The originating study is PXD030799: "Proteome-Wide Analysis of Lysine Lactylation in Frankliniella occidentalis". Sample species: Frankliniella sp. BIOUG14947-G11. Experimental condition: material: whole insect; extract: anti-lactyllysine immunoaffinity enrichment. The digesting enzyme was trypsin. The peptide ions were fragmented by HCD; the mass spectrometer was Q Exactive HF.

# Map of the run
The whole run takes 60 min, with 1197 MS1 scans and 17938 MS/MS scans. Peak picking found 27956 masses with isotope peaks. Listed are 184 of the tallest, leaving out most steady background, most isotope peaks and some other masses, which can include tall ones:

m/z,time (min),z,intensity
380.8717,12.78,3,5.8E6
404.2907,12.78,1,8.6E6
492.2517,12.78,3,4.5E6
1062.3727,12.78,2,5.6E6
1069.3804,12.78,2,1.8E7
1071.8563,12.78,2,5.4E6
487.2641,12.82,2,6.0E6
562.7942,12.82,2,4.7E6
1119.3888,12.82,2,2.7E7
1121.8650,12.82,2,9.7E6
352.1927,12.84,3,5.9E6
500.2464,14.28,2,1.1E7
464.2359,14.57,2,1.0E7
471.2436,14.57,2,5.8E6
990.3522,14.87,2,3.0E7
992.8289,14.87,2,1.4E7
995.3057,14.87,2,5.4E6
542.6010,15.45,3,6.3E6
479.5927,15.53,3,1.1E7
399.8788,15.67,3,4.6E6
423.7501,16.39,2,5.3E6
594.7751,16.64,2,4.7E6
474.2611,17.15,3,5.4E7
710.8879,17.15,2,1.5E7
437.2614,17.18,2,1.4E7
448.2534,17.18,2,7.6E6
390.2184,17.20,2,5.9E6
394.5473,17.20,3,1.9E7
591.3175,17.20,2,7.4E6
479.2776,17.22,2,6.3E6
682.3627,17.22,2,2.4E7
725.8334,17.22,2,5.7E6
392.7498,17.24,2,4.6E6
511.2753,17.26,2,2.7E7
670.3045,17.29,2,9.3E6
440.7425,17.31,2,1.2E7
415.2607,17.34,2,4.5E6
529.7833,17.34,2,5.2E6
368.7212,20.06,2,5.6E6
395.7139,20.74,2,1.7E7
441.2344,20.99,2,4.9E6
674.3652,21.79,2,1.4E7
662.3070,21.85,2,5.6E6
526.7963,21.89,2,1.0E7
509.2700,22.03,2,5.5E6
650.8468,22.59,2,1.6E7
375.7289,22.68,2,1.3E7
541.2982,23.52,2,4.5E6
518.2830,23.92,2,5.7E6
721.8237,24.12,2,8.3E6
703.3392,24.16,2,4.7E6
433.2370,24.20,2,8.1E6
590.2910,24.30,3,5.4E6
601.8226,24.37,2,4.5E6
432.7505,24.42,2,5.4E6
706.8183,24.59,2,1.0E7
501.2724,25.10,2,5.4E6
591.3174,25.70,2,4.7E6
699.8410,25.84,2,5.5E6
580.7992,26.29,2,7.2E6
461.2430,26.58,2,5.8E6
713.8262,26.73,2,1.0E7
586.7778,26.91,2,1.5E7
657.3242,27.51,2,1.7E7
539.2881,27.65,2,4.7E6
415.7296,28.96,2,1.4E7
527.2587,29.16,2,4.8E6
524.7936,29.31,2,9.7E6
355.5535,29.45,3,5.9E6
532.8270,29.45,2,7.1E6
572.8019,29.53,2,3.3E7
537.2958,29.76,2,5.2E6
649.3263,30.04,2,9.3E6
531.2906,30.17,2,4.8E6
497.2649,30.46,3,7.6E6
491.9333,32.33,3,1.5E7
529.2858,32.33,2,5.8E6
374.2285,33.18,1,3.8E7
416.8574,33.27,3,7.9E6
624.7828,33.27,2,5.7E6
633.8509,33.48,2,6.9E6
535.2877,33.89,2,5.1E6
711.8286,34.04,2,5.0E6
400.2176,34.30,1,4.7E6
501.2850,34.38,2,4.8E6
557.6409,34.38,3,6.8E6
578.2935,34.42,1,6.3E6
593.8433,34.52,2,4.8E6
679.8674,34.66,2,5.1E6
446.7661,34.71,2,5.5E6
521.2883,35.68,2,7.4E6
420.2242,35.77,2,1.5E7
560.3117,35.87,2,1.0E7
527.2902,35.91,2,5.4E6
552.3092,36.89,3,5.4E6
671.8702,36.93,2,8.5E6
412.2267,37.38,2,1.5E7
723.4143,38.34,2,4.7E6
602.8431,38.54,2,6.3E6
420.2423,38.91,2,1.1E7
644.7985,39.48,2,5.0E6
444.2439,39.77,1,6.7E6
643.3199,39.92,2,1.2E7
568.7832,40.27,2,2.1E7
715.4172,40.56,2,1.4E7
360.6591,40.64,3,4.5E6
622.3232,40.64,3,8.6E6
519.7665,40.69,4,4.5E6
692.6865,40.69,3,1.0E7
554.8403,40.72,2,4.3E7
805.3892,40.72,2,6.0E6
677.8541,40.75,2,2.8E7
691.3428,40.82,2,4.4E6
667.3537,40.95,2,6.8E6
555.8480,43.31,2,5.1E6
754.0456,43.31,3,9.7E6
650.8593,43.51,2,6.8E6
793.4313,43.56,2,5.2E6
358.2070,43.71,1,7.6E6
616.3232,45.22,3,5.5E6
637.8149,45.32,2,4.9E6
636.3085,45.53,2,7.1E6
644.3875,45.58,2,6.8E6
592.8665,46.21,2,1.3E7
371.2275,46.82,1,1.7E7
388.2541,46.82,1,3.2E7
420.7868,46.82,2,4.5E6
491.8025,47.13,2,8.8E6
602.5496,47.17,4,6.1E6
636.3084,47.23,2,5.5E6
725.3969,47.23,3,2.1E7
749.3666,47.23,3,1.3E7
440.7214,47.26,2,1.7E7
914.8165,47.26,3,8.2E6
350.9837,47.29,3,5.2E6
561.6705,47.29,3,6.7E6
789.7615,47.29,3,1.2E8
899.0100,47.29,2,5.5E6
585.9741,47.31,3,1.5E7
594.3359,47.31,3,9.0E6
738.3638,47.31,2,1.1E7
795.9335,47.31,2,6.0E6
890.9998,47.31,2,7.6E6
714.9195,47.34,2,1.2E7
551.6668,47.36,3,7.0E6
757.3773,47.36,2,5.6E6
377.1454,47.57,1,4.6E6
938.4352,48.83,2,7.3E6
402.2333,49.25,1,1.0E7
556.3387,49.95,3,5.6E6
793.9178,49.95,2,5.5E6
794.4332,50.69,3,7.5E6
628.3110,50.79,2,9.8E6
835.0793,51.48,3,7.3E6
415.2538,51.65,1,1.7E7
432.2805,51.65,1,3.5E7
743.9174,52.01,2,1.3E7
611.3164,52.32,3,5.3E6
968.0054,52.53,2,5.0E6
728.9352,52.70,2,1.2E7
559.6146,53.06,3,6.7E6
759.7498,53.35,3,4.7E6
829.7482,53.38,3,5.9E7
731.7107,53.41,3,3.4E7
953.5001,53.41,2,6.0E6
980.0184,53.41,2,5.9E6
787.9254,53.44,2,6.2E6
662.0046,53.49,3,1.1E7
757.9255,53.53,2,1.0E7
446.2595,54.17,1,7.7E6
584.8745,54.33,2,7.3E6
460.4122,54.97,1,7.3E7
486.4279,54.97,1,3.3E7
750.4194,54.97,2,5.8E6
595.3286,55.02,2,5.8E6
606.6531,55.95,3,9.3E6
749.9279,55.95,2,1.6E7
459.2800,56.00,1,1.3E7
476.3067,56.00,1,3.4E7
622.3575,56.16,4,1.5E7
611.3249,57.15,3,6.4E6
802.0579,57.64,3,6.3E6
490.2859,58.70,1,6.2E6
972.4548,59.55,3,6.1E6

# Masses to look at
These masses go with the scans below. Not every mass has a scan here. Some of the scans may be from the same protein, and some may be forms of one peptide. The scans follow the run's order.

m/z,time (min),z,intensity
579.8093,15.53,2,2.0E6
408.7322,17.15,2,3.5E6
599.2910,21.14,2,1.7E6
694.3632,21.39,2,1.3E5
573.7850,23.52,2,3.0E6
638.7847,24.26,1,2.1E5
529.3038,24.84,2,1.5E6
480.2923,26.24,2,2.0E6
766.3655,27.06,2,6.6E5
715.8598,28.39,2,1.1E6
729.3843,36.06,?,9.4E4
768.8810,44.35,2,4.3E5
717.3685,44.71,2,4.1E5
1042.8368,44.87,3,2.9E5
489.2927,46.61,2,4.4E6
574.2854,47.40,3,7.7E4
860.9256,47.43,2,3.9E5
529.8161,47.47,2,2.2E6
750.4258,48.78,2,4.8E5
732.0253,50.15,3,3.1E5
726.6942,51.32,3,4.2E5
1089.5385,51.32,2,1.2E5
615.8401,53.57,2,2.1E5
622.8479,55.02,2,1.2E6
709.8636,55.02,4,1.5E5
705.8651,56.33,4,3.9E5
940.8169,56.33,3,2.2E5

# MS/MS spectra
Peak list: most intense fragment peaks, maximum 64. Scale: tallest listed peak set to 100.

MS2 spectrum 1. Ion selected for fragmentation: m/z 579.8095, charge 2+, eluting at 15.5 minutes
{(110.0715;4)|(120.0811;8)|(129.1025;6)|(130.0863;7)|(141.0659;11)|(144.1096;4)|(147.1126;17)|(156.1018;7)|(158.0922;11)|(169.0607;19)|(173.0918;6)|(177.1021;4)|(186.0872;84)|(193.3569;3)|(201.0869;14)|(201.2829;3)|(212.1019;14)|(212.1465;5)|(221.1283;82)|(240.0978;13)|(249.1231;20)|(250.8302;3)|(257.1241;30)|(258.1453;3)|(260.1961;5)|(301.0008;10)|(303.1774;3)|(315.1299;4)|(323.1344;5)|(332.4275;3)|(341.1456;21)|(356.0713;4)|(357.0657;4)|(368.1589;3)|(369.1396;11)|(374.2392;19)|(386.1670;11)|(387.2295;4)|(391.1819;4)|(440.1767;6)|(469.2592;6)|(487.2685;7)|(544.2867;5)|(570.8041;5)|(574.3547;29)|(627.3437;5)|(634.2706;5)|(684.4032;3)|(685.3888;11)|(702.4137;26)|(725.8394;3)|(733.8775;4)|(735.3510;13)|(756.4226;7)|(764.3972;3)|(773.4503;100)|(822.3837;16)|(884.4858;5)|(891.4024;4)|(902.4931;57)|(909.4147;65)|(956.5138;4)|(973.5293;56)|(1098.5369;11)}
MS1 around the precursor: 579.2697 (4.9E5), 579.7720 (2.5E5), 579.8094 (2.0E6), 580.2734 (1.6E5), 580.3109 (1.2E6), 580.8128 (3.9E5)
Ranked matches:
1. ANAEAQK[Lactyl]NIK (confidence 90%)
Fragment assignments:
  773.4503 y6
  186.0872 b2
  902.4931 y7
  973.5293 y8
  257.1241 b3
  574.3547 y4
  702.4137 y5
  169.0607 b2-NH3
  374.2392 y3
  147.1126 y1
  201.0869 internal-AE
  240.0978 b3-NH3
  685.3888 y5-NH3
  369.1396 b4-NH3
  158.0922 a2
  386.1670 b4
  756.4226 y6-NH3
  130.0863 y1-NH3
  487.2685 y8^2
  129.1025 y1-H2O
  440.1767 b5-NH3
  173.0918 internal-AE-CO
  544.2867 y9^2
  570.8041 parent-H2O^2
  260.1961 y2
  884.4858 y7-H2O
  315.1299 internal-NAE
  387.2295 y6^2
  368.1589 b4-H2O

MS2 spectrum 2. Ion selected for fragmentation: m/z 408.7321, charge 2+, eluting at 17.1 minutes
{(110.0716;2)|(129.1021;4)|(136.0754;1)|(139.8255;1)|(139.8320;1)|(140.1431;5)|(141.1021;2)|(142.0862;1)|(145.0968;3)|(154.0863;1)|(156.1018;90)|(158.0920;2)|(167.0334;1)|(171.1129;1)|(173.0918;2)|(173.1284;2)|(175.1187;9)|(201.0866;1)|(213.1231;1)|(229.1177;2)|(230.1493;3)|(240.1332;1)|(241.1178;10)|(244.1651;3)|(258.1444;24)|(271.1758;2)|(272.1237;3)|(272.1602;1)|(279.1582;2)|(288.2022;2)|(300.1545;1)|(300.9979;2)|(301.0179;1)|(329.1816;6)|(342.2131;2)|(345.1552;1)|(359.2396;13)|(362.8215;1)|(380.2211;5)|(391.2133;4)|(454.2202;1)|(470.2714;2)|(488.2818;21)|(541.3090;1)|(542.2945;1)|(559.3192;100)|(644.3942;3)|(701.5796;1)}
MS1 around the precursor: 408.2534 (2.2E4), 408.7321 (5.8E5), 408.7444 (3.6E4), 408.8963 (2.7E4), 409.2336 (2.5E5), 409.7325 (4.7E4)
Ranked matches:
1. GK[Lactyl]AEALR (confidence 75%)
Fragment assignments:
  559.3192 y5
  258.1444 b2
  488.2818 y4
  359.2396 y3
  241.1178 b2-NH3
  175.1187 y1
  329.1816 b3
  380.2211 y6^2
  272.1237 internal-AEA
  244.1651 internal-K[Lactyl]A-CO
  230.1493 a2
  288.2022 y2
  271.1758 y2-NH3
  342.2131 y3-NH3
  470.2714 y4-H2O
  158.0920 y1-NH3
  173.0918 internal-AE-CO
  240.1332 b2-H2O
  541.3090 y5-H2O
  272.1602 internal-K[Lactyl]A
  201.0866 internal-AE
  542.2945 y5-NH3

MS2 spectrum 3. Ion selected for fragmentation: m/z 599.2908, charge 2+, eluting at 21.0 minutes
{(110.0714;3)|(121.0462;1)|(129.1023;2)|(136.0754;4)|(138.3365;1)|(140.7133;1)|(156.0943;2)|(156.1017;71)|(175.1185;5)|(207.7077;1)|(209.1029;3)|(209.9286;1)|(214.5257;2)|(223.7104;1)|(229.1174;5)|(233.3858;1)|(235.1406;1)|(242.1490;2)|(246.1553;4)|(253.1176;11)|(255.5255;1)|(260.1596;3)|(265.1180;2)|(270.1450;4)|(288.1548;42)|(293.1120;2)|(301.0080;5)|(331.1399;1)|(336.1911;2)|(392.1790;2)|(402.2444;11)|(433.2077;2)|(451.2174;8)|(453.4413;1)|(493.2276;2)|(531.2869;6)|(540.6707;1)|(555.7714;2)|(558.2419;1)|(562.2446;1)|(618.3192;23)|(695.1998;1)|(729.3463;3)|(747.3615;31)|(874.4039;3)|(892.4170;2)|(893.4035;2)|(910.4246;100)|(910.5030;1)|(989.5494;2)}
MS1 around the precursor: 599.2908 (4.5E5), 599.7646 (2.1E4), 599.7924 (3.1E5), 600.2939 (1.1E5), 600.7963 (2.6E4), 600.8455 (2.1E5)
Ranked matches:
1. SK[Lactyl]YESEGVAR (confidence 90%)
Fragment assignments:
  910.4246 y8
  288.1548 b2
  747.3615 y7
  618.3192 y6
  402.2444 y4
  451.2174 b3
  531.2869 y5
  175.1185 y1
  246.1553 y2
  270.1450 b2-H2O
  136.0754 imm Y
  260.1596 a2
  729.3463 y7-H2O
  555.7714 y9^2
  293.1120 internal-YE
  265.1180 internal-YE-CO
  892.4170 y8-H2O
  433.2077 b3-H2O
  893.4035 y8-NH3
  493.2276 internal-K[Lactyl]YE
  562.2446 b4-H2O

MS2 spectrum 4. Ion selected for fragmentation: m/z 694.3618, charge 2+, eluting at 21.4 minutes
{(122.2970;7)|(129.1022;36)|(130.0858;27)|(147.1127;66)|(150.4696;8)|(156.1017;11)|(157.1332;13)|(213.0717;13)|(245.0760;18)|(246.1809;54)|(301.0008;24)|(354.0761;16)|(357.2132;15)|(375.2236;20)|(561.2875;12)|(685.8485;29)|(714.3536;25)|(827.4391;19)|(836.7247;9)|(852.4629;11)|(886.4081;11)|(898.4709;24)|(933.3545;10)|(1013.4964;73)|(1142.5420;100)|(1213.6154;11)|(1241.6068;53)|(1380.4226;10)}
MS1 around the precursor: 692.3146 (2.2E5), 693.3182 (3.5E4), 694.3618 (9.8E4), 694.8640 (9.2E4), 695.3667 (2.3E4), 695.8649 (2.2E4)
Ranked matches:
1. RENK[Lactyl]NLADEVK (confidence 75%)
Fragment assignments:
  1142.5420 b9
  1013.4964 b8
  147.1127 y1
  246.1809 y2
  1241.6068 b10
  129.1022 y1-H2O
  685.8485 parent-NH3^2
  130.0858 y1-NH3
  714.3536 b5
  898.4709 b7
  375.2236 y3
  827.4391 b6
  245.0760 internal-DE
  357.2132 y3-H2O
  561.2875 y5
  1213.6154 y10-H2O

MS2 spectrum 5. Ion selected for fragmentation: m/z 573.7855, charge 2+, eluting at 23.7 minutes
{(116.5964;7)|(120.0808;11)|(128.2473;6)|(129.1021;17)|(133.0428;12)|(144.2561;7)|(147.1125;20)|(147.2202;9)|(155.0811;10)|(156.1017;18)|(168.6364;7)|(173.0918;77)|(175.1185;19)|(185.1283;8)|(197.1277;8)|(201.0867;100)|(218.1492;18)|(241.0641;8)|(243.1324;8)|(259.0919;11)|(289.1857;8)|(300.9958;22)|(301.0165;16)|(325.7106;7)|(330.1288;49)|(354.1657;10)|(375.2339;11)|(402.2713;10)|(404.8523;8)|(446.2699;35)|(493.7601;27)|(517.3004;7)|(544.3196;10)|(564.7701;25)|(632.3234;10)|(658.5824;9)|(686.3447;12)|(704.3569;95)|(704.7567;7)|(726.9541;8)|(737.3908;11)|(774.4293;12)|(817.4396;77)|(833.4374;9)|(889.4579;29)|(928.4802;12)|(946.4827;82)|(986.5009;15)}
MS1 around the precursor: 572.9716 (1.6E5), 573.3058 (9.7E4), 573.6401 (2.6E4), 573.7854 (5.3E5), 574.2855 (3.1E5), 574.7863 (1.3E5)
Ranked matches:
1. AEELEEAK[Lactyl]R (confidence 75%)
Fragment assignments:
  201.0867 b2
  704.3569 y5
  946.4827 y7
  173.0918 a2
  817.4396 y6
  330.1288 b3
  446.2699 y3
  175.1185 y1
  928.4802 y7-H2O
  686.3447 y5-H2O
  375.2339 y2
  259.0919 internal-EE
  243.1324 internal-EL

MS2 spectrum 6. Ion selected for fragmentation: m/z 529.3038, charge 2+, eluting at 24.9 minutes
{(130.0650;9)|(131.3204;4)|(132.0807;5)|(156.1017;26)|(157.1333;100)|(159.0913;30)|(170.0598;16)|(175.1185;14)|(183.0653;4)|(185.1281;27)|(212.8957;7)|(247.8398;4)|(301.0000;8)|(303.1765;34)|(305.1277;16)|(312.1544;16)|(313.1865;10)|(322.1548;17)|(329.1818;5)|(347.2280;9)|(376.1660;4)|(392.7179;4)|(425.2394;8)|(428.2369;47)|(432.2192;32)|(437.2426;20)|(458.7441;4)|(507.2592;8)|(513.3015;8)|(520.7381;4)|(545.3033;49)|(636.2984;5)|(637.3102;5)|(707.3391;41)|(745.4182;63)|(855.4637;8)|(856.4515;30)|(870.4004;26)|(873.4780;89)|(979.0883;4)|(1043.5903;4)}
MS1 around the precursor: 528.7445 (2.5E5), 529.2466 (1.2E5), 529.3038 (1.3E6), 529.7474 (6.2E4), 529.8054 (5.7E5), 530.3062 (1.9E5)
Ranked matches:
1. AIQK[Lactyl]LEQR (confidence 90%)
Fragment assignments:
  157.1333 a2
  873.4780 y6
  745.4182 y5
  545.3033 y4
  428.2369 y6-H2O^2
  303.1765 y2
  432.2192 y3
  856.4515 y6-NH3
  185.1281 b2
  437.2426 y6^2
  175.1185 y1
  313.1865 b3
  513.3015 b4
  855.4637 y6-H2O
  329.1818 internal-QK[Lactyl]

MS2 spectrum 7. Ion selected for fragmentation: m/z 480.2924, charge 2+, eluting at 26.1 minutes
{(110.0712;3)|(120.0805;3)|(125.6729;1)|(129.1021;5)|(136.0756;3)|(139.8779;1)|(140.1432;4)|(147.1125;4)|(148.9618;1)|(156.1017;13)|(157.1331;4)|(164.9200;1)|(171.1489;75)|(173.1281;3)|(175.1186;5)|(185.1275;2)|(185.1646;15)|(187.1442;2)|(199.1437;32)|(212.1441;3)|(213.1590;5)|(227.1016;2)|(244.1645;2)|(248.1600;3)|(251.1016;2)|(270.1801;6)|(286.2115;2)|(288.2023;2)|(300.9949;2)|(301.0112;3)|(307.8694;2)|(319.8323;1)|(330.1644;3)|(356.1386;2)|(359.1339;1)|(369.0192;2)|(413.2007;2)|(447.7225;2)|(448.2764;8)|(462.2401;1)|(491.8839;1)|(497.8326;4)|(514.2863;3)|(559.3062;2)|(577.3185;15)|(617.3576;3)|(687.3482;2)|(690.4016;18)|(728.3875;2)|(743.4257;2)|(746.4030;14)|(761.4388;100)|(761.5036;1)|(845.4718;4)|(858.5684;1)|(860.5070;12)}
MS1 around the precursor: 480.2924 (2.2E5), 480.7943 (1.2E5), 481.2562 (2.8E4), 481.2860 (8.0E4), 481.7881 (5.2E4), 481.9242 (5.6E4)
Ranked matches:
1. VVALEK[Lactyl]TK (confidence 90%)
Fragment assignments:
  761.4388 y6
  171.1489 a2
  199.1437 b2
  690.4016 y5
  577.3185 y4
  860.5070 y7
  448.2764 y3
  270.1801 b3
  129.1021 y1-H2O
  147.1125 y1
  157.1331 internal-AL-CO
  248.1600 y2
  514.2863 internal-ALEK[Lactyl]
  330.1644 internal-EK[Lactyl]
  185.1275 internal-AL
  559.3062 y4-H2O
  743.4257 y6-H2O

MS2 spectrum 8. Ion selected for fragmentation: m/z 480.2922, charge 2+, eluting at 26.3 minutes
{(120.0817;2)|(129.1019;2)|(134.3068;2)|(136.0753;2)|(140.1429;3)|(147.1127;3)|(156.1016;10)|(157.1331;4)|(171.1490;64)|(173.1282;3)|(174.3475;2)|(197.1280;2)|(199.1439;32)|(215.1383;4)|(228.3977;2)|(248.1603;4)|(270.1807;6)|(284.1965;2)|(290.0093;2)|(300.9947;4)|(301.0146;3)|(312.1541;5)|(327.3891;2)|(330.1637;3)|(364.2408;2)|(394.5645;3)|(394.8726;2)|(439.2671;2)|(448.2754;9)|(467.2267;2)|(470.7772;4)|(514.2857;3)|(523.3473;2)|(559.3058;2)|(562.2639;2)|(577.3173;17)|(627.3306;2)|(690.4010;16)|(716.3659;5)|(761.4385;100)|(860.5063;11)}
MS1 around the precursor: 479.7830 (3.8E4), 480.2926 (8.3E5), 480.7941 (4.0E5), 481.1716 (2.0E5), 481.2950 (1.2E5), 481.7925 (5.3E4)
The same precursor as scan 7 and at about the same time. The peaks in common include that scan's b3, y1, y2, y3, y4, y5, y6 and y7.
Ranked matches:
1. VVALEK[Lactyl]TK (confidence 90%)
Fragment assignments:
  761.4385 y6
  171.1490 a2
  199.1439 b2
  577.3173 y4
  690.4010 y5
  860.5063 y7
  448.2754 y3
  270.1807 b3
  312.1541 internal-EK[Lactyl]-H2O
  248.1603 y2
  514.2857 internal-ALEK[Lactyl]
  147.1127 y1
  330.1637 internal-EK[Lactyl]
  129.1019 y1-H2O
  284.1965 internal-VAL
  559.3058 y4-H2O

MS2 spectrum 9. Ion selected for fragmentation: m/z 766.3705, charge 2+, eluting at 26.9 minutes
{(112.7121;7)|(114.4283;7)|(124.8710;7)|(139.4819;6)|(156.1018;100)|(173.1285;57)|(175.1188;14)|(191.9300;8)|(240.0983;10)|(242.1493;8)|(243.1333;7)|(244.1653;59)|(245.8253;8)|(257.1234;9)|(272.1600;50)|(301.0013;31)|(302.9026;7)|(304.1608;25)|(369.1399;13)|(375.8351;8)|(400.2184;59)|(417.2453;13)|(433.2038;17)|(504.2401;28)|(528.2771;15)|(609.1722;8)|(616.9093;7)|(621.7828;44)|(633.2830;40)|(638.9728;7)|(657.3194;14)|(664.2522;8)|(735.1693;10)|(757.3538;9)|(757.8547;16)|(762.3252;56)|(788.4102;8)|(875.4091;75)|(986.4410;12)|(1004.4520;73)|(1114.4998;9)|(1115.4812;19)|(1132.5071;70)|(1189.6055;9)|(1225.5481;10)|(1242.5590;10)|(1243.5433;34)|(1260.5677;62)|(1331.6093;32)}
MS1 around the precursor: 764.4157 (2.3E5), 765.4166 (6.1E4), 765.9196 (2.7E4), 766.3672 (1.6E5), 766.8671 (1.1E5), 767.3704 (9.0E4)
Ranked matches:
1. K[Lactyl]AQQELEEAEER (confidence 90%)
Fragment assignments:
  875.4091 y7
  1004.4520 y8
  1132.5071 y9
  1260.5677 y10
  244.1653 a2
  400.2184 b3
  173.1285 a1
  762.3252 y6
  272.1600 b2
  621.7828 y10-H2O^2
  633.2830 y5
  1243.5433 y10-NH3
  1331.6093 y11
  504.2401 y4
  304.1608 y2
  1115.4812 y9-NH3
  433.2038 y3
  757.8547 parent-NH3^2
  528.2771 b4
  657.3194 b5
  175.1188 y1
  986.4410 y8-H2O
  1242.5590 y10-H2O
  757.3538 parent-H2O^2
  257.1234 internal-QQ
  1114.4998 y9-H2O
  243.1333 internal-EL

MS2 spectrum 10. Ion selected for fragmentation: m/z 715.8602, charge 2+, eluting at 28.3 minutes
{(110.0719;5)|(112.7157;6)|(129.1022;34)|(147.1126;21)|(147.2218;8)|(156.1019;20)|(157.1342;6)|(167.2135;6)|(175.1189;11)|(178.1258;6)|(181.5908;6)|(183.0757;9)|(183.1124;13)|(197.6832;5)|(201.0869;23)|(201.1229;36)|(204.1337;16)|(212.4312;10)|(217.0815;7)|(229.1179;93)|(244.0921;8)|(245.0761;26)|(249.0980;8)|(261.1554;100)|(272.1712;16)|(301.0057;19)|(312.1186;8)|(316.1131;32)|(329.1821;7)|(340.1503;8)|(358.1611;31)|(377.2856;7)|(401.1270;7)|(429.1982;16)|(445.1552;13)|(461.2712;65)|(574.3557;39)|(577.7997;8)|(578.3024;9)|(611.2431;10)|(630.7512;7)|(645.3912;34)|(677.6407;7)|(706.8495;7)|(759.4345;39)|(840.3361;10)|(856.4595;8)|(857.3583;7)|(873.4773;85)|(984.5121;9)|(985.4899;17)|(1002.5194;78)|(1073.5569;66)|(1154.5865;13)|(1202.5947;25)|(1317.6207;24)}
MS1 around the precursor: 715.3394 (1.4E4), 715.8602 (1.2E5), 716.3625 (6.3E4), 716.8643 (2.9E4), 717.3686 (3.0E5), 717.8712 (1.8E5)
Ranked matches:
1. LDEAENNALK[Lactyl]GGK (confidence 90%)
Fragment assignments:
  261.1554 y3
  229.1179 b2
  873.4773 y8
  1002.5194 y9
  1073.5569 y10
  461.2712 y4
  574.3557 y5
  759.4345 y7
  201.1229 a2
  645.3912 y6
  129.1022 y1-H2O
  316.1131 internal-DEA
  358.1611 b3
  245.0761 internal-DE
  1202.5947 y11
  1317.6207 y12
  201.0869 internal-EA
  147.1126 y1
  985.4899 y9-NH3
  429.1982 b4
  204.1337 y2
  445.1552 internal-DEAE
  840.3361 b8-NH3
  183.0757 internal-EA-H2O
  984.5121 y9-H2O
  244.0921 internal-EN
  340.1503 b3-H2O
  857.3583 b8
  217.0815 internal-DE-CO
  706.8495 parent-H2O^2

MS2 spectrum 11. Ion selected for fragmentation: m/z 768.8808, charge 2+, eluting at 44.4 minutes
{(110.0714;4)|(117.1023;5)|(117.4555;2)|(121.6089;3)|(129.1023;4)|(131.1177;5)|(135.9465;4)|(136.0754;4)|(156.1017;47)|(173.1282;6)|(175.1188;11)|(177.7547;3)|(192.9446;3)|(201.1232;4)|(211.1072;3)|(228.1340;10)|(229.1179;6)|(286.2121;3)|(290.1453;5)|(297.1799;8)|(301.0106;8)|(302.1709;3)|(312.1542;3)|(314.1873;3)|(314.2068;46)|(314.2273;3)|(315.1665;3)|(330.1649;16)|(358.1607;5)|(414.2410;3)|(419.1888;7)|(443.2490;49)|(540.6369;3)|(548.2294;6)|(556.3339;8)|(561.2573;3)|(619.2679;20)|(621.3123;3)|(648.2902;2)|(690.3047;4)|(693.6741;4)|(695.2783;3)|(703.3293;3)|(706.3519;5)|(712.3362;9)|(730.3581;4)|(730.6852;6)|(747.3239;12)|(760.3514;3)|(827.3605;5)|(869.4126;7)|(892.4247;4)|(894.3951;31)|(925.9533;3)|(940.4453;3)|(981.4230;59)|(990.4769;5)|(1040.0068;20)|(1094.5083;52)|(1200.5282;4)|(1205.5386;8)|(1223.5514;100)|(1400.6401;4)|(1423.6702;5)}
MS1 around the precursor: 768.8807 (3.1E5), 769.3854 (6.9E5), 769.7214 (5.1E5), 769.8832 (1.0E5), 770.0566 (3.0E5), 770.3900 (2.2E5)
Ranked matches:
1. IK[Lactyl]ELSFQAEEDR (confidence 90%)
Fragment assignments:
  1223.5514 y10
  981.4230 y8
  1094.5083 y9
  443.2490 b3
  314.2068 b2
  894.3951 y7
  619.2679 y5
  330.1649 internal-K[Lactyl]E
  747.3239 y6
  175.1188 y1
  712.3362 y11^2
  1205.5386 y10-H2O
  297.1799 b2-NH3
  556.3339 b4
  419.1888 y3
  173.1282 internal-LS-CO
  548.2294 y4
  1423.6702 y11
  290.1453 y2
  201.1232 internal-LS
  302.1709 internal-K[Lactyl]E-CO
  703.3293 y11-H2O^2
  312.1542 internal-K[Lactyl]E-H2O
  286.2121 a2

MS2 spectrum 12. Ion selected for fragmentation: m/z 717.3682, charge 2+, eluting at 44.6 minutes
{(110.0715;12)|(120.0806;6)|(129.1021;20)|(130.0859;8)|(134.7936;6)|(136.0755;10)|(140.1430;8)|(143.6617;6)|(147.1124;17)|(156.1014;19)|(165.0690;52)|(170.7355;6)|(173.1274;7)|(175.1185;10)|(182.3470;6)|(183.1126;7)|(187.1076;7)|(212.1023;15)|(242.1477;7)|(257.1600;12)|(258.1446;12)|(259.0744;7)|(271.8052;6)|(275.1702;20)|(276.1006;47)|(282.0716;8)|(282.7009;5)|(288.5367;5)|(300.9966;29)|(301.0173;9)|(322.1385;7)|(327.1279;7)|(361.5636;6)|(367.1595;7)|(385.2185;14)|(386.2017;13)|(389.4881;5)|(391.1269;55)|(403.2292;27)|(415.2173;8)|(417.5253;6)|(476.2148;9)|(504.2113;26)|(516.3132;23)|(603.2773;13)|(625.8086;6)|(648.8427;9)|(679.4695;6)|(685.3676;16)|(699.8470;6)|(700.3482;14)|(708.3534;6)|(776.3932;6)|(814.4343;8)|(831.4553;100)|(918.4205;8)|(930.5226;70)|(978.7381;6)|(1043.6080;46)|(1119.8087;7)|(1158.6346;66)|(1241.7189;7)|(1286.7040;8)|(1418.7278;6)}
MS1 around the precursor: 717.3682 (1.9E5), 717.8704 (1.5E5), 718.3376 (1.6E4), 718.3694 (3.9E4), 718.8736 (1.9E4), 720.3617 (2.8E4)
Ranked matches:
1. M[Oxidation]QDLVDK[Lactyl]LQQK (confidence 90%)
Fragment assignments:
  831.4553 y6
  930.5226 y7
  1158.6346 y9
  391.1269 b3
  276.1006 b2
  1043.6080 y8
  403.2292 y3
  504.2113 b4
  516.3132 y4
  129.1021 y1-H2O
  275.1702 y2
  147.1124 y1
  685.3676 parent-CH4SO^2
  212.1023 b2-CH4SO
  385.2185 y3-H2O
  386.2017 y3-NH3
  603.2773 b5
  257.1600 y2-H2O
  258.1446 y2-NH3
  476.2148 a4
  130.0859 y1-NH3
  918.4205 b7
  415.2173 internal-VDK[Lactyl]
  814.4343 y6-NH3
  242.1477 internal-LQ
  327.1279 b3-CH4SO
  259.0744 b2-NH3

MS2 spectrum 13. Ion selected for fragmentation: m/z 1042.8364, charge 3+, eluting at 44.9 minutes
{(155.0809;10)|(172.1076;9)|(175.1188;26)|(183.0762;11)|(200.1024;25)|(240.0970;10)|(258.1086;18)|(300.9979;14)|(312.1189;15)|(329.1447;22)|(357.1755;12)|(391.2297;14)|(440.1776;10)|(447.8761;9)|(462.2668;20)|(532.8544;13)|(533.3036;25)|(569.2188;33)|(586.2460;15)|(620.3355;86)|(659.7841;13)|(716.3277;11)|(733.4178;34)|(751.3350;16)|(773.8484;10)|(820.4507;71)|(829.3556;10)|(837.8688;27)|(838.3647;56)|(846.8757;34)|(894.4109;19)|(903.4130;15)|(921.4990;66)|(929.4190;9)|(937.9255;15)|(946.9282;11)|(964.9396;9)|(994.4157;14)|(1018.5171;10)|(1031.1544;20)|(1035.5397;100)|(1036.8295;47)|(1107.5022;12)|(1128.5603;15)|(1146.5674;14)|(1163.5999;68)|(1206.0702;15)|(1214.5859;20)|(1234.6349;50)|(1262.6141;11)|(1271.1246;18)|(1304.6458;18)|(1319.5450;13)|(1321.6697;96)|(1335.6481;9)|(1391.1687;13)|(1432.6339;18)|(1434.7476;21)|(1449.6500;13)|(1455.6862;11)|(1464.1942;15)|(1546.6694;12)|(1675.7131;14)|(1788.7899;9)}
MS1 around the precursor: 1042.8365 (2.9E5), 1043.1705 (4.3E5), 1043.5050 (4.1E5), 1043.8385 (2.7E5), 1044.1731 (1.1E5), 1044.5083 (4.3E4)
Ranked matches:
1. QAEQELGDAHEQLNELSAQN[Deamidated]TSISAAK[hydroxyisobutyryl]R via the M+1 peak (confidence 30%)
2. QAEQELGDAHEQLNELSAQ[Deamidated]NTSISAAK[hydroxyisobutyryl]R via the M+1 peak (confidence 10%)
Fragment assignments (best match):
  838.3647 b15-NH3^2
  1036.8295 parent-NH3^3
  846.8757 b15^2
  569.2188 b5-NH3
  837.8688 b15-H2O^2
  175.1188 y1
  200.1024 b2
  329.1447 b3
  894.4109 b16-H2O^2
  1432.6339 b13-NH3
  312.1189 b3-NH3
  903.4130 b16^2
  586.2460 b5
  937.9255 b17-H2O^2
  1675.7131 b15-NH3
  1319.5450 b12-NH3
  659.7841 b12-H2O^2
  1449.6500 b13
  1546.6694 b14-NH3
  357.1755 internal-LNE
  946.9282 b17^2
  716.3277 b13-H2O^2
  183.0762 b2-NH3
  773.8484 b14-NH3^2
  440.1776 b4-NH3
  1788.7899 b16-NH3
  172.1076 a2

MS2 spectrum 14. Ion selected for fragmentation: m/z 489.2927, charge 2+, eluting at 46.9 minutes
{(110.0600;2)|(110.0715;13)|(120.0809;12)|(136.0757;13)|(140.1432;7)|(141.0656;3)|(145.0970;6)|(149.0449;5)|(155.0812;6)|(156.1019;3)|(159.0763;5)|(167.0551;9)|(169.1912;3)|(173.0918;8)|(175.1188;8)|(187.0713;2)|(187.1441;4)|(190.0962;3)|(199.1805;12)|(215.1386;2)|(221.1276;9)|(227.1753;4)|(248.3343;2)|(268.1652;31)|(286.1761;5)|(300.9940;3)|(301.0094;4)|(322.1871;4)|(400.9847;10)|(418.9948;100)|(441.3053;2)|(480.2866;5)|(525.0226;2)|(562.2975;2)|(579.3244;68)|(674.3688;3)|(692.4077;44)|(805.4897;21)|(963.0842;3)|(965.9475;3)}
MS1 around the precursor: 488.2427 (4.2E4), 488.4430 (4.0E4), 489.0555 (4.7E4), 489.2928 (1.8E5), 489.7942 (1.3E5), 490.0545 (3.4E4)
Ranked matches:
1. ATLLGK[Lactyl]FR (confidence 90%)
Fragment assignments:
  579.3244 y4
  692.4077 y5
  268.1652 b3-H2O
  805.4897 y6
  199.1805 internal-LL-CO
  120.0809 imm F
  175.1188 y1
  173.0918 b2
  155.0812 b2-H2O
  145.0970 a2
  286.1761 b3
  480.2866 parent-H2O^2
  322.1871 y2
  227.1753 internal-LL
  187.1441 internal-TL-CO
  215.1386 internal-TL
  562.2975 y4-NH3

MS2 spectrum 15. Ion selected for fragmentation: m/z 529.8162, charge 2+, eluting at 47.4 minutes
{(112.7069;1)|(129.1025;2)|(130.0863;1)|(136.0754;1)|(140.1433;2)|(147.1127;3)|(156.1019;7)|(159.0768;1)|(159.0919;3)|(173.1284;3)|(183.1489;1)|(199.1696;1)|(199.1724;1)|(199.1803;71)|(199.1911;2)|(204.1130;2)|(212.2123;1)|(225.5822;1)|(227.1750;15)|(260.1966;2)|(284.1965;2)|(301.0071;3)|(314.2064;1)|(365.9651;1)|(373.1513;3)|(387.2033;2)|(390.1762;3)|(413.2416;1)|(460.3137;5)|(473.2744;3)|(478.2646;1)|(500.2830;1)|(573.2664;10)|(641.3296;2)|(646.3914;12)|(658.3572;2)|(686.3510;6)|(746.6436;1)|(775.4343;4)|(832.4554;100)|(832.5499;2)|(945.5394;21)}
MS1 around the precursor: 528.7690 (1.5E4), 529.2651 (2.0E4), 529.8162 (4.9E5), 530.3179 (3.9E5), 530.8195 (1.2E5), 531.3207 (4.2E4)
Ranked matches:
1. IIGEWK[Lactyl]LK (confidence 90%)
Fragment assignments:
  832.4554 y6
  199.1803 a2
  945.5394 y7
  227.1750 b2
  646.3914 y4
  573.2664 internal-GEWK[Lactyl]
  460.3137 y3
  775.4343 y5
  473.2744 y7^2
  159.0919 imm W
  147.1127 y1
  373.1513 internal-GEW
  260.1966 y2
  284.1965 b3
  129.1025 y1-H2O
  387.2033 internal-WK[Lactyl]
  130.0863 y1-NH3
  314.2064 internal-K[Lactyl]L
  500.2830 internal-WK[Lactyl]L
  413.2416 b4

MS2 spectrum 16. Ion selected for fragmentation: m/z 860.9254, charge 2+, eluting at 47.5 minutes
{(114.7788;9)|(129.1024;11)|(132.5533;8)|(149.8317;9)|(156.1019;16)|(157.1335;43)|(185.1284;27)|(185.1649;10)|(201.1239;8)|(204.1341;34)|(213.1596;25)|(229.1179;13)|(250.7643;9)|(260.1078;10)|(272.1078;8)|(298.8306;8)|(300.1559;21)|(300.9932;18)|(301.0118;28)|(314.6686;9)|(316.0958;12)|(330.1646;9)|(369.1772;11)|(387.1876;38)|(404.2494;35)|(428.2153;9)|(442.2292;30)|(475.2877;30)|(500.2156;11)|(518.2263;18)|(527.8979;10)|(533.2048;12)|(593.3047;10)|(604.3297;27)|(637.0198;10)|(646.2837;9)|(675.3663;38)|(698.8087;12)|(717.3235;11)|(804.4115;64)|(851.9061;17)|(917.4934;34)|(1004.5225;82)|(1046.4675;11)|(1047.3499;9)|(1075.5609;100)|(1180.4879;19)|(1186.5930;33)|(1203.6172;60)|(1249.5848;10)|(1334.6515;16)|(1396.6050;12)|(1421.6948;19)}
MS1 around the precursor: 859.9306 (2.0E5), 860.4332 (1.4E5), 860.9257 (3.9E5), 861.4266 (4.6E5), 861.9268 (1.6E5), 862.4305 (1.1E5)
Ranked matches:
1. ALDSMQASLEAEAK[Lactyl]GK (confidence 90%)
Fragment assignments:
  1075.5609 y10
  1004.5225 y9
  804.4115 y7
  1203.6172 y11
  157.1335 a2
  675.3663 y6
  387.1876 b4
  404.2494 y3
  917.4934 y8
  204.1341 y2
  1186.5930 y11-NH3
  475.2877 y4
  604.3297 y5
  185.1284 b2
  300.1559 b3
  1421.6948 y13
  518.2263 b5
  1334.6515 y12
  229.1179 internal-LD
  369.1772 b4-H2O
  500.2156 b5-H2O
  717.3235 b7
  129.1024 y1-H2O
  593.3047 y11-H2O^2
  260.1078 internal-MQ
  646.2837 b6
  330.1646 internal-SLE
  201.1239 internal-SL

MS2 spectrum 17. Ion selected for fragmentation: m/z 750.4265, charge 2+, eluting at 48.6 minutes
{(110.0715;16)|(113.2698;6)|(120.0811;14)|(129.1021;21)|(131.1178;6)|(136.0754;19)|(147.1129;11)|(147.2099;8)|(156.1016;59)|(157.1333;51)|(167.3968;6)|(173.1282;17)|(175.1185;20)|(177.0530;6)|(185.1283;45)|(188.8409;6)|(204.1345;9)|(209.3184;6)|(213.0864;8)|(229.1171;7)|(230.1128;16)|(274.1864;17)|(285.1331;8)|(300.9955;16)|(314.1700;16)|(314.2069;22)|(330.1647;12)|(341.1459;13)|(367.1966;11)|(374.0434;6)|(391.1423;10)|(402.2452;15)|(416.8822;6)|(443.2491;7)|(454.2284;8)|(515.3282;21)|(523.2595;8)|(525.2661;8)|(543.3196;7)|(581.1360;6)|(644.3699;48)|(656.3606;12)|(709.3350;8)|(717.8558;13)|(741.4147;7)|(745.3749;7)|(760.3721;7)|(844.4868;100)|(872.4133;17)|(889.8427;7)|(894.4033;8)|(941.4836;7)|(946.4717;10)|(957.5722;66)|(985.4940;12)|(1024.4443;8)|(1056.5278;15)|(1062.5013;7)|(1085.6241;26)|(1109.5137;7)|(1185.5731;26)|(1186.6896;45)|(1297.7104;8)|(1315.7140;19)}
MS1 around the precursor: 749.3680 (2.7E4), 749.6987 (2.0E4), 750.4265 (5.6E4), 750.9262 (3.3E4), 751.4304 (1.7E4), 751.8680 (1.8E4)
Ranked matches:
1. ALETQIK[Lactyl]ELQVR (confidence 90%)
Fragment assignments:
  844.4868 y6
  957.5722 y7
  157.1333 a2
  644.3699 y5
  185.1283 b2
  1085.6241 y8
  314.2069 internal-IK[Lactyl]
  515.3282 y4
  175.1185 y1
  1315.7140 y10
  274.1864 y2
  230.1128 internal-TQ
  314.1700 b3
  402.2452 y3
  330.1647 internal-K[Lactyl]E
  656.3606 b6
  525.2661 b5-H2O
  1297.7104 y10-H2O
  741.4147 parent-H2O^2
  543.3196 y8^2
  443.2491 internal-IK[Lactyl]E

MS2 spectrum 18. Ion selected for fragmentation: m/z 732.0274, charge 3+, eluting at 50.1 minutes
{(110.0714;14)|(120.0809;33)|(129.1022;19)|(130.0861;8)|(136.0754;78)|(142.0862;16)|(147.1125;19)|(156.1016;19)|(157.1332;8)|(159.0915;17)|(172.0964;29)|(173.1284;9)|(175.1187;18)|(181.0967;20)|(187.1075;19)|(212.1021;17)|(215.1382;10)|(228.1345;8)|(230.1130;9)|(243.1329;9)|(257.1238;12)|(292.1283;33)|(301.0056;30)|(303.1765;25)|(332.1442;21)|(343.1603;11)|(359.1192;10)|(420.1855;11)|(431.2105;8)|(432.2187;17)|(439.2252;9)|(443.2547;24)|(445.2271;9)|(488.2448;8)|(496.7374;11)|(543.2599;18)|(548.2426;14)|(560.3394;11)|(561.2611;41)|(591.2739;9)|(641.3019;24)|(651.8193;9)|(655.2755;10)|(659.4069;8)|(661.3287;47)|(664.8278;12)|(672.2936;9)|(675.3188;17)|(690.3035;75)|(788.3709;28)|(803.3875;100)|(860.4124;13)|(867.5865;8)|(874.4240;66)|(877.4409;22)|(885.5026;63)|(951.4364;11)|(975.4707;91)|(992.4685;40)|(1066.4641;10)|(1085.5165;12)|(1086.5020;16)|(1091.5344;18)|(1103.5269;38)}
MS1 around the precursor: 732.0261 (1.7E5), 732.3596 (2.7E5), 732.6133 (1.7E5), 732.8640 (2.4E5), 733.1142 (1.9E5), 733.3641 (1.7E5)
Ranked matches:
1. YQQQLK[hydroxyisobutyryl]DVQTALEEEQR via the M+2 peak (confidence 60%)
2. YQQQ[Deamidated]LK[hydroxyisobutyryl]DVQTALEEEQR via the M+1 peak (confidence 20%)
Fragment assignments (best match):
  803.3875 y6
  975.4707 y8
  136.0754 imm Y
  690.3035 y5
  874.4240 y7
  661.3287 b5
  561.2611 y4
  1103.5269 y9
  292.1283 b2
  303.1765 y2
  175.1187 y1
  212.1021 internal-QT-H2O
  432.2187 y3
  1086.5020 y9-NH3
  548.2426 b4
  1085.5165 y9-H2O
  257.1238 internal-QQ
  420.1855 b3
  343.1603 internal-DVQ
  215.1382 internal-LE-CO
  230.1130 internal-QT
  672.2936 y5-H2O
  243.1329 internal-LE
  228.1345 internal-VQ

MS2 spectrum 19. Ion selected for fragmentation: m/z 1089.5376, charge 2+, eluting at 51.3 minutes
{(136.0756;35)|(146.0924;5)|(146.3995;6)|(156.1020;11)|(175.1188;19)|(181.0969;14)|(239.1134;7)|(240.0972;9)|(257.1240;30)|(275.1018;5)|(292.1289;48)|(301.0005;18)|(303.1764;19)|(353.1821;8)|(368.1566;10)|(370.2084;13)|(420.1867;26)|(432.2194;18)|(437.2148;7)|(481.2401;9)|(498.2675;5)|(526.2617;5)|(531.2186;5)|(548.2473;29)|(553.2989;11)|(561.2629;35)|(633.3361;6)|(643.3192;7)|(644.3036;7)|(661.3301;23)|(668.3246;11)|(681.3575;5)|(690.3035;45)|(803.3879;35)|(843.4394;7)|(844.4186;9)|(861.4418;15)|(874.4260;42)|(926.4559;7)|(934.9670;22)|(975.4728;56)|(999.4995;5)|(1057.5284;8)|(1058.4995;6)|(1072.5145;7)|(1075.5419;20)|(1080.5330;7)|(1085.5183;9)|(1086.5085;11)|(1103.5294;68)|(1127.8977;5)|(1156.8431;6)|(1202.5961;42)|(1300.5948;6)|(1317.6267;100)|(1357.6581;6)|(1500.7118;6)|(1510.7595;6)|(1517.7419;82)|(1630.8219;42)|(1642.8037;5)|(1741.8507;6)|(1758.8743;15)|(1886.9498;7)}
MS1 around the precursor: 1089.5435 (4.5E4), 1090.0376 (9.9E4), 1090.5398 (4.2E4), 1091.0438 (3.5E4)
Ranked matches:
1. YQQQLK[Lactyl]DVQTALEEEQR (confidence 90%)
Fragment assignments:
  1317.6267 y11
  1517.7419 y12
  1103.5294 y9
  975.4728 y8
  292.1289 b2
  690.3035 y5
  1202.5961 y10
  874.4260 y7
  1630.8219 y13
  561.2629 y4
  803.3879 y6
  136.0756 imm Y
  257.1240 internal-QQ
  548.2473 b4
  420.1867 b3
  661.3301 b5
  934.9670 y15-H2O^2
  1075.5419 b8
  175.1188 y1
  303.1764 y2
  432.2194 y3
  1758.8743 y14
  861.4418 b6
  370.2084 internal-QQL
  1086.5085 y9-NH3
  1085.5183 y9-H2O
  844.4186 b6-NH3
  1057.5284 b8-H2O
  843.4394 b6-H2O
  1080.5330 parent-H2O^2
  643.3192 b5-H2O
  1886.9498 y15
  644.3036 b5-NH3
  633.3361 a5
  1300.5948 y11-NH3
  1741.8507 y14-NH3
  1500.7118 y12-NH3
  531.2186 b4-NH3
  498.2675 internal-QQQL
  999.4995 y16-NH3^2
  275.1018 b2-NH3

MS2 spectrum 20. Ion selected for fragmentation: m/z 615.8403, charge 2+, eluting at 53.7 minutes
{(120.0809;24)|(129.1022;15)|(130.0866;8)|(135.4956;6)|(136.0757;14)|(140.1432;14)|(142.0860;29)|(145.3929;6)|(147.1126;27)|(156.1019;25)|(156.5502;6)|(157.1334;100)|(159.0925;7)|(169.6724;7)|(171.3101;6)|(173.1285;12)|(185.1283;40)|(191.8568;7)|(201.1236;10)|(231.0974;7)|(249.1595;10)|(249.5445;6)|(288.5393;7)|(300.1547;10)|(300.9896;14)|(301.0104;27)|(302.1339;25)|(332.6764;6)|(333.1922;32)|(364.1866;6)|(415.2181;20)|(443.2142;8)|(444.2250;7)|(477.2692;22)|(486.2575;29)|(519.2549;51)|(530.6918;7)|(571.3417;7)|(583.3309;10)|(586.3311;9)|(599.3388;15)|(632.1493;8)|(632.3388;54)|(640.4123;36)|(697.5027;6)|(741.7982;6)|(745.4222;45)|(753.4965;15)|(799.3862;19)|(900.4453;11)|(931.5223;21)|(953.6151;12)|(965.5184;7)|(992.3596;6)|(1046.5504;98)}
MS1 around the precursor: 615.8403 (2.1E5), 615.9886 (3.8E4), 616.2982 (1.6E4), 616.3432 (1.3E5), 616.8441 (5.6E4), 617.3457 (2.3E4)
Ranked matches:
1. AIDK[Carboxymethyl]IIGEWK (confidence 75%)
Fragment assignments:
  157.1334 a2
  1046.5504 y8
  632.3388 y5
  519.2549 y4
  745.4222 y6
  185.1283 b2
  333.1922 y2
  486.2575 b4
  147.1126 y1
  302.1339 internal-DK[Carboxymethyl]
  931.5223 y7
  415.2181 internal-IDK[Carboxymethyl]
  129.1022 y1-H2O
  599.3388 b5
  300.1547 b3
  130.0866 y1-NH3
  159.0925 imm W
  571.3417 a5
  444.2250 y3-H2O

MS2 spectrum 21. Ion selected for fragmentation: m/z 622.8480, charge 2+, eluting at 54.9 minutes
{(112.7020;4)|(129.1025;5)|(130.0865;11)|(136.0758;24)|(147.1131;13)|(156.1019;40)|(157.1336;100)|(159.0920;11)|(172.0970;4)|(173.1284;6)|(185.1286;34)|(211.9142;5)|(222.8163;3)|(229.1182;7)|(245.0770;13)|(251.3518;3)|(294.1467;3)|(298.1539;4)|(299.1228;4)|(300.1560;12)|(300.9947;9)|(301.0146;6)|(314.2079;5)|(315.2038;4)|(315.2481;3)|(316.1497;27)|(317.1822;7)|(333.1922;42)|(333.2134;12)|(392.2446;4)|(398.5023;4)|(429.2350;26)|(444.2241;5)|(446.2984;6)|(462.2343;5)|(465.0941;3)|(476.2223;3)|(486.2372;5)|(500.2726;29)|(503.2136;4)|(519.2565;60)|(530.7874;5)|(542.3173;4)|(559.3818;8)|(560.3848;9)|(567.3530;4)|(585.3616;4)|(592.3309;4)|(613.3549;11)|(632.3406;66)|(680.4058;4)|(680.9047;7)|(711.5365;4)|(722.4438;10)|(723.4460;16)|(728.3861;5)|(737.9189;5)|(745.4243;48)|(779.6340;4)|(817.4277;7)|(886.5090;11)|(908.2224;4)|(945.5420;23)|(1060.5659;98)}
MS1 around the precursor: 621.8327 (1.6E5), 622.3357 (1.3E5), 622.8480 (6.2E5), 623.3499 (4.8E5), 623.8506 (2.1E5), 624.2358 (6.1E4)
Ranked matches:
1. AIDK[Lactyl]IIGEWK (confidence 90%)
Fragment assignments:
  157.1336 a2
  1060.5659 y8
  632.3406 y5
  519.2565 y4
  745.4243 y6
  333.1922 y2
  185.1286 b2
  500.2726 b4
  316.1497 internal-DK[Lactyl]
  429.2350 internal-IDK[Lactyl]
  945.5420 y7
  147.1131 y1
  300.1560 b3
  613.3549 b5
  130.0865 y1-NH3
  159.0920 imm W
  229.1182 internal-ID
  129.1025 y1-H2O
  444.2241 y3-H2O
  530.7874 y8^2
  486.2372 internal-IGEW
  462.2343 y3
  314.2079 internal-K[Lactyl]I
  585.3616 a5
  542.3173 internal-IDK[Lactyl]I

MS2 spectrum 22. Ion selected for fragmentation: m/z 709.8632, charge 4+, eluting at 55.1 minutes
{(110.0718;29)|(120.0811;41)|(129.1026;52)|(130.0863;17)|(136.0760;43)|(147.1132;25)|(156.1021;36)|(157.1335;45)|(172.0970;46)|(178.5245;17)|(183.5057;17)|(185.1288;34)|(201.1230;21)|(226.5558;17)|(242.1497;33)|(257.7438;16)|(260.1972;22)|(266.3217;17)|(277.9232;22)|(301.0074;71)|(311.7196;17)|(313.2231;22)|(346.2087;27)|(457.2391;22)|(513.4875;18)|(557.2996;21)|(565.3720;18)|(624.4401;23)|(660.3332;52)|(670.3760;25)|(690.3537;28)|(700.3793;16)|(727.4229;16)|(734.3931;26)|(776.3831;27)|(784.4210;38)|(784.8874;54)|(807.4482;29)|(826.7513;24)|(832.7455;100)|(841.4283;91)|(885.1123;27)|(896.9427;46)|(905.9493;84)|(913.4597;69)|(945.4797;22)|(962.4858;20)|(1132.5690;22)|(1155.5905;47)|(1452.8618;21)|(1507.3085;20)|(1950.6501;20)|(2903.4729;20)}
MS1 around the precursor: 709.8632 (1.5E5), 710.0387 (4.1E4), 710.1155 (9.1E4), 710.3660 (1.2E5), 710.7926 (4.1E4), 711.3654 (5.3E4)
Ranked matches:
1. KLEADINELEIALDHAN[Deamidated]K[hydroxyisobutyryl]ANAEAQK via the M+1 peak (confidence 30%)
2. KLEADINELEIALDHANK[hydroxyisobutyryl]ANAEAQK via the M+2 peak (confidence 10%)
Fragment assignments (best match):
  913.4597 b8
  660.3332 y6
  129.1026 y1-H2O
  1155.5905 b10
  896.9427 y16-NH3^2
  784.4210 b7
  110.0718 imm H
  346.2087 y3
  670.3760 b6
  147.1132 y1
  457.2391 b8^2
  557.2996 b5
  130.0863 y1-NH3

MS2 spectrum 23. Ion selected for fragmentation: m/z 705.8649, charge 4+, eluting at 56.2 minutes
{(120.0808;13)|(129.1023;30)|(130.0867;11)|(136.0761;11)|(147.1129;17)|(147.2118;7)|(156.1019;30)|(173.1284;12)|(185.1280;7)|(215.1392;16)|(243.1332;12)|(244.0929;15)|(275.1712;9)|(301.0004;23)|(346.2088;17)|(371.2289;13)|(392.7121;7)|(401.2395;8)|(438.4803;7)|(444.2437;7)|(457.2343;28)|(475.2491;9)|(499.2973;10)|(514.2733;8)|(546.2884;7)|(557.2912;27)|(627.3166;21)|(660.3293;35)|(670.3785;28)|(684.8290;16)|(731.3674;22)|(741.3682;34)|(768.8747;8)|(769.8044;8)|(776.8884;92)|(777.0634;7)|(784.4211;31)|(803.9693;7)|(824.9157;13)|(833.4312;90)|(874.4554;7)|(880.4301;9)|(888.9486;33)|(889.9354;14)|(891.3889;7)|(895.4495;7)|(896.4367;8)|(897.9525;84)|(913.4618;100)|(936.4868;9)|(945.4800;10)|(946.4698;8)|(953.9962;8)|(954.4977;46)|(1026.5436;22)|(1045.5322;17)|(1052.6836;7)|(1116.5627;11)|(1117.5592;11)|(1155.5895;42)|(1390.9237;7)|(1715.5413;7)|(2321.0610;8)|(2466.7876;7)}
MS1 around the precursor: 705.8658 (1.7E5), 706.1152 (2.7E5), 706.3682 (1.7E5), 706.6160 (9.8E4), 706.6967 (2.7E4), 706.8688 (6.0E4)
Ranked matches:
1. KLEADINELEIALDHANK[Lactyl]ANAEAQK (confidence 90%)
Fragment assignments:
  913.4618 b8
  776.8884 y14^2
  833.4312 y15^2
  897.9525 y16^2
  954.4977 y17^2
  1155.5895 b10
  660.3293 y6
  741.3682 y13^2
  888.9486 y16-H2O^2
  784.4211 b7
  129.1023 y1-H2O
  670.3785 b6
  457.2343 b8^2
  557.2912 b5
  731.3674 y7
  1026.5436 b9
  627.3166 y11^2
  1045.5322 y9
  147.1129 y1
  346.2088 y3
  215.1392 internal-LE-CO
  684.8290 y12^2
  244.0929 internal-NE
  371.2289 b3
  824.9157 y15-NH3^2
  243.1332 internal-LE
  1117.5592 y10 isotope
  1116.5627 y10
  130.0867 y1-NH3
  945.4800 b17^2
  275.1712 y2
  475.2491 y4
  936.4868 b17-H2O^2
  896.4367 b8-NH3
  546.2884 y5
  185.1280 internal-IA
  392.7121 b7^2
  895.4495 b8-H2O

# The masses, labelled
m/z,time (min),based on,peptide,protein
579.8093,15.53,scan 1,ANAEAQK[Lactyl]NIK,"Myosin heavy chain, muscle isoform X3 (A0A9C6X1S5)"
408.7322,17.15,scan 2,GK[Lactyl]AEALR (uncertain),"Myosin heavy chain, muscle isoform X3 (A0A9C6X1S5), if the peptide is right"
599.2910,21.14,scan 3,SK[Lactyl]YESEGVAR,"Myosin heavy chain, muscle isoform X3 (A0A9C6X1S5)"
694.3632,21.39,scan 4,RENK[Lactyl]NLADEVK (uncertain),"Myosin heavy chain, muscle isoform X3 (A0A9C6X1S5), if the peptide is right"
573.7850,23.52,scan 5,AEELEEAK[Lactyl]R (uncertain),"Myosin heavy chain, muscle isoform X3 (A0A9C6X1S5), if the peptide is right"
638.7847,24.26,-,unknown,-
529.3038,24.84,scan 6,AIQK[Lactyl]LEQR,"Myosin heavy chain, muscle isoform X3 (A0A9C6X1S5)"
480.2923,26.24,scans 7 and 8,VVALEK[Lactyl]TK,"Myosin heavy chain, muscle isoform X3 (A0A9C6X1S5)"
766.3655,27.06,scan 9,K[Lactyl]AQQELEEAEER,"Myosin heavy chain, muscle isoform X3 (A0A9C6X1S5)"
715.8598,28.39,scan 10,LDEAENNALK[Lactyl]GGK,"Myosin heavy chain, muscle isoform X3 (A0A9C6X1S5)"
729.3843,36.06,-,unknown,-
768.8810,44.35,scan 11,IK[Lactyl]ELSFQAEEDR,"Myosin heavy chain, muscle isoform X3 (A0A9C6X1S5)"
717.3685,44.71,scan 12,M[Oxidation]QDLVDK[Lactyl]LQQK,"Myosin heavy chain, muscle isoform X3 (A0A9C6X1S5)"
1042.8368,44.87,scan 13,QAEQELGDAHEQLNELSAQN[Deamidated]TSISAAK[hydroxyisobutyryl]R via the M+1 peak (only a guess),"Myosin heavy chain, muscle isoform X3 (A0A9C6X1S5), if the peptide is right"
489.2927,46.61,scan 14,ATLLGK[Lactyl]FR,"Myosin heavy chain, muscle isoform X3 (A0A9C6X1S5)"
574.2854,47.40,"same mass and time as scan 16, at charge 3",ALDSMQASLEAEAK[Lactyl]GK,"Myosin heavy chain, muscle isoform X3 (A0A9C6X1S5)"
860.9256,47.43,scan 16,ALDSMQASLEAEAK[Lactyl]GK,"Myosin heavy chain, muscle isoform X3 (A0A9C6X1S5)"
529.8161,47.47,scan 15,IIGEWK[Lactyl]LK,"Myosin heavy chain, muscle isoform X3 (A0A9C6X1S5)"
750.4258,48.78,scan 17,ALETQIK[Lactyl]ELQVR,"Myosin heavy chain, muscle isoform X3 (A0A9C6X1S5)"
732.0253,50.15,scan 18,YQQQLK[hydroxyisobutyryl]DVQTALEEEQR via the M+2 peak (uncertain),"Myosin heavy chain, muscle isoform X3 (A0A9C6X1S5)"
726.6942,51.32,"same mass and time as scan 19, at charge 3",YQQQLK[Lactyl]DVQTALEEEQR,"Myosin heavy chain, muscle isoform X3 (A0A9C6X1S5)"
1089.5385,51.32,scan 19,YQQQLK[Lactyl]DVQTALEEEQR,"Myosin heavy chain, muscle isoform X3 (A0A9C6X1S5)"
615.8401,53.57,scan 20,AIDK[Carboxymethyl]IIGEWK (uncertain),"Myosin heavy chain, muscle isoform X3 (A0A9C6X1S5), if the peptide is right"
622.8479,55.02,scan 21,AIDK[Lactyl]IIGEWK,"Myosin heavy chain, muscle isoform X3 (A0A9C6X1S5)"
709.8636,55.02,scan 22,KLEADINELEIALDHAN[Deamidated]K[hydroxyisobutyryl]ANAEAQK via the M+1 peak (only a guess),"Myosin heavy chain, muscle isoform X3 (A0A9C6X1S5), if the peptide is right"
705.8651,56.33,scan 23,KLEADINELEIALDHANK[Lactyl]ANAEAQK,"Myosin heavy chain, muscle isoform X3 (A0A9C6X1S5)"
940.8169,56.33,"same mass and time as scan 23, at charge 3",KLEADINELEIALDHANK[Lactyl]ANAEAQK,"Myosin heavy chain, muscle isoform X3 (A0A9C6X1S5)"

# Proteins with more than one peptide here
- Scans 1, 3, 6, 7, 8, 9, 10, 11, 12, 14, 15, 16, 17, 18, 19, 21 and 23: 15 peptides of Myosin heavy chain, muscle isoform X3 (LOC113201709, A0A9C6X1S5, Frankliniella occidentalis). These scans cover residues 1333-1340, 1379-1388, 1417-1424, 1454-1465, 1599-1614, 1623-1650, 1652-1668, 1791-1815, 1817-1824, 1853-1864, 1870-1880 and 1904-1915 of its 1968 residues. Scans 2, 4, 5, 13, 20 and 22 may belong here too.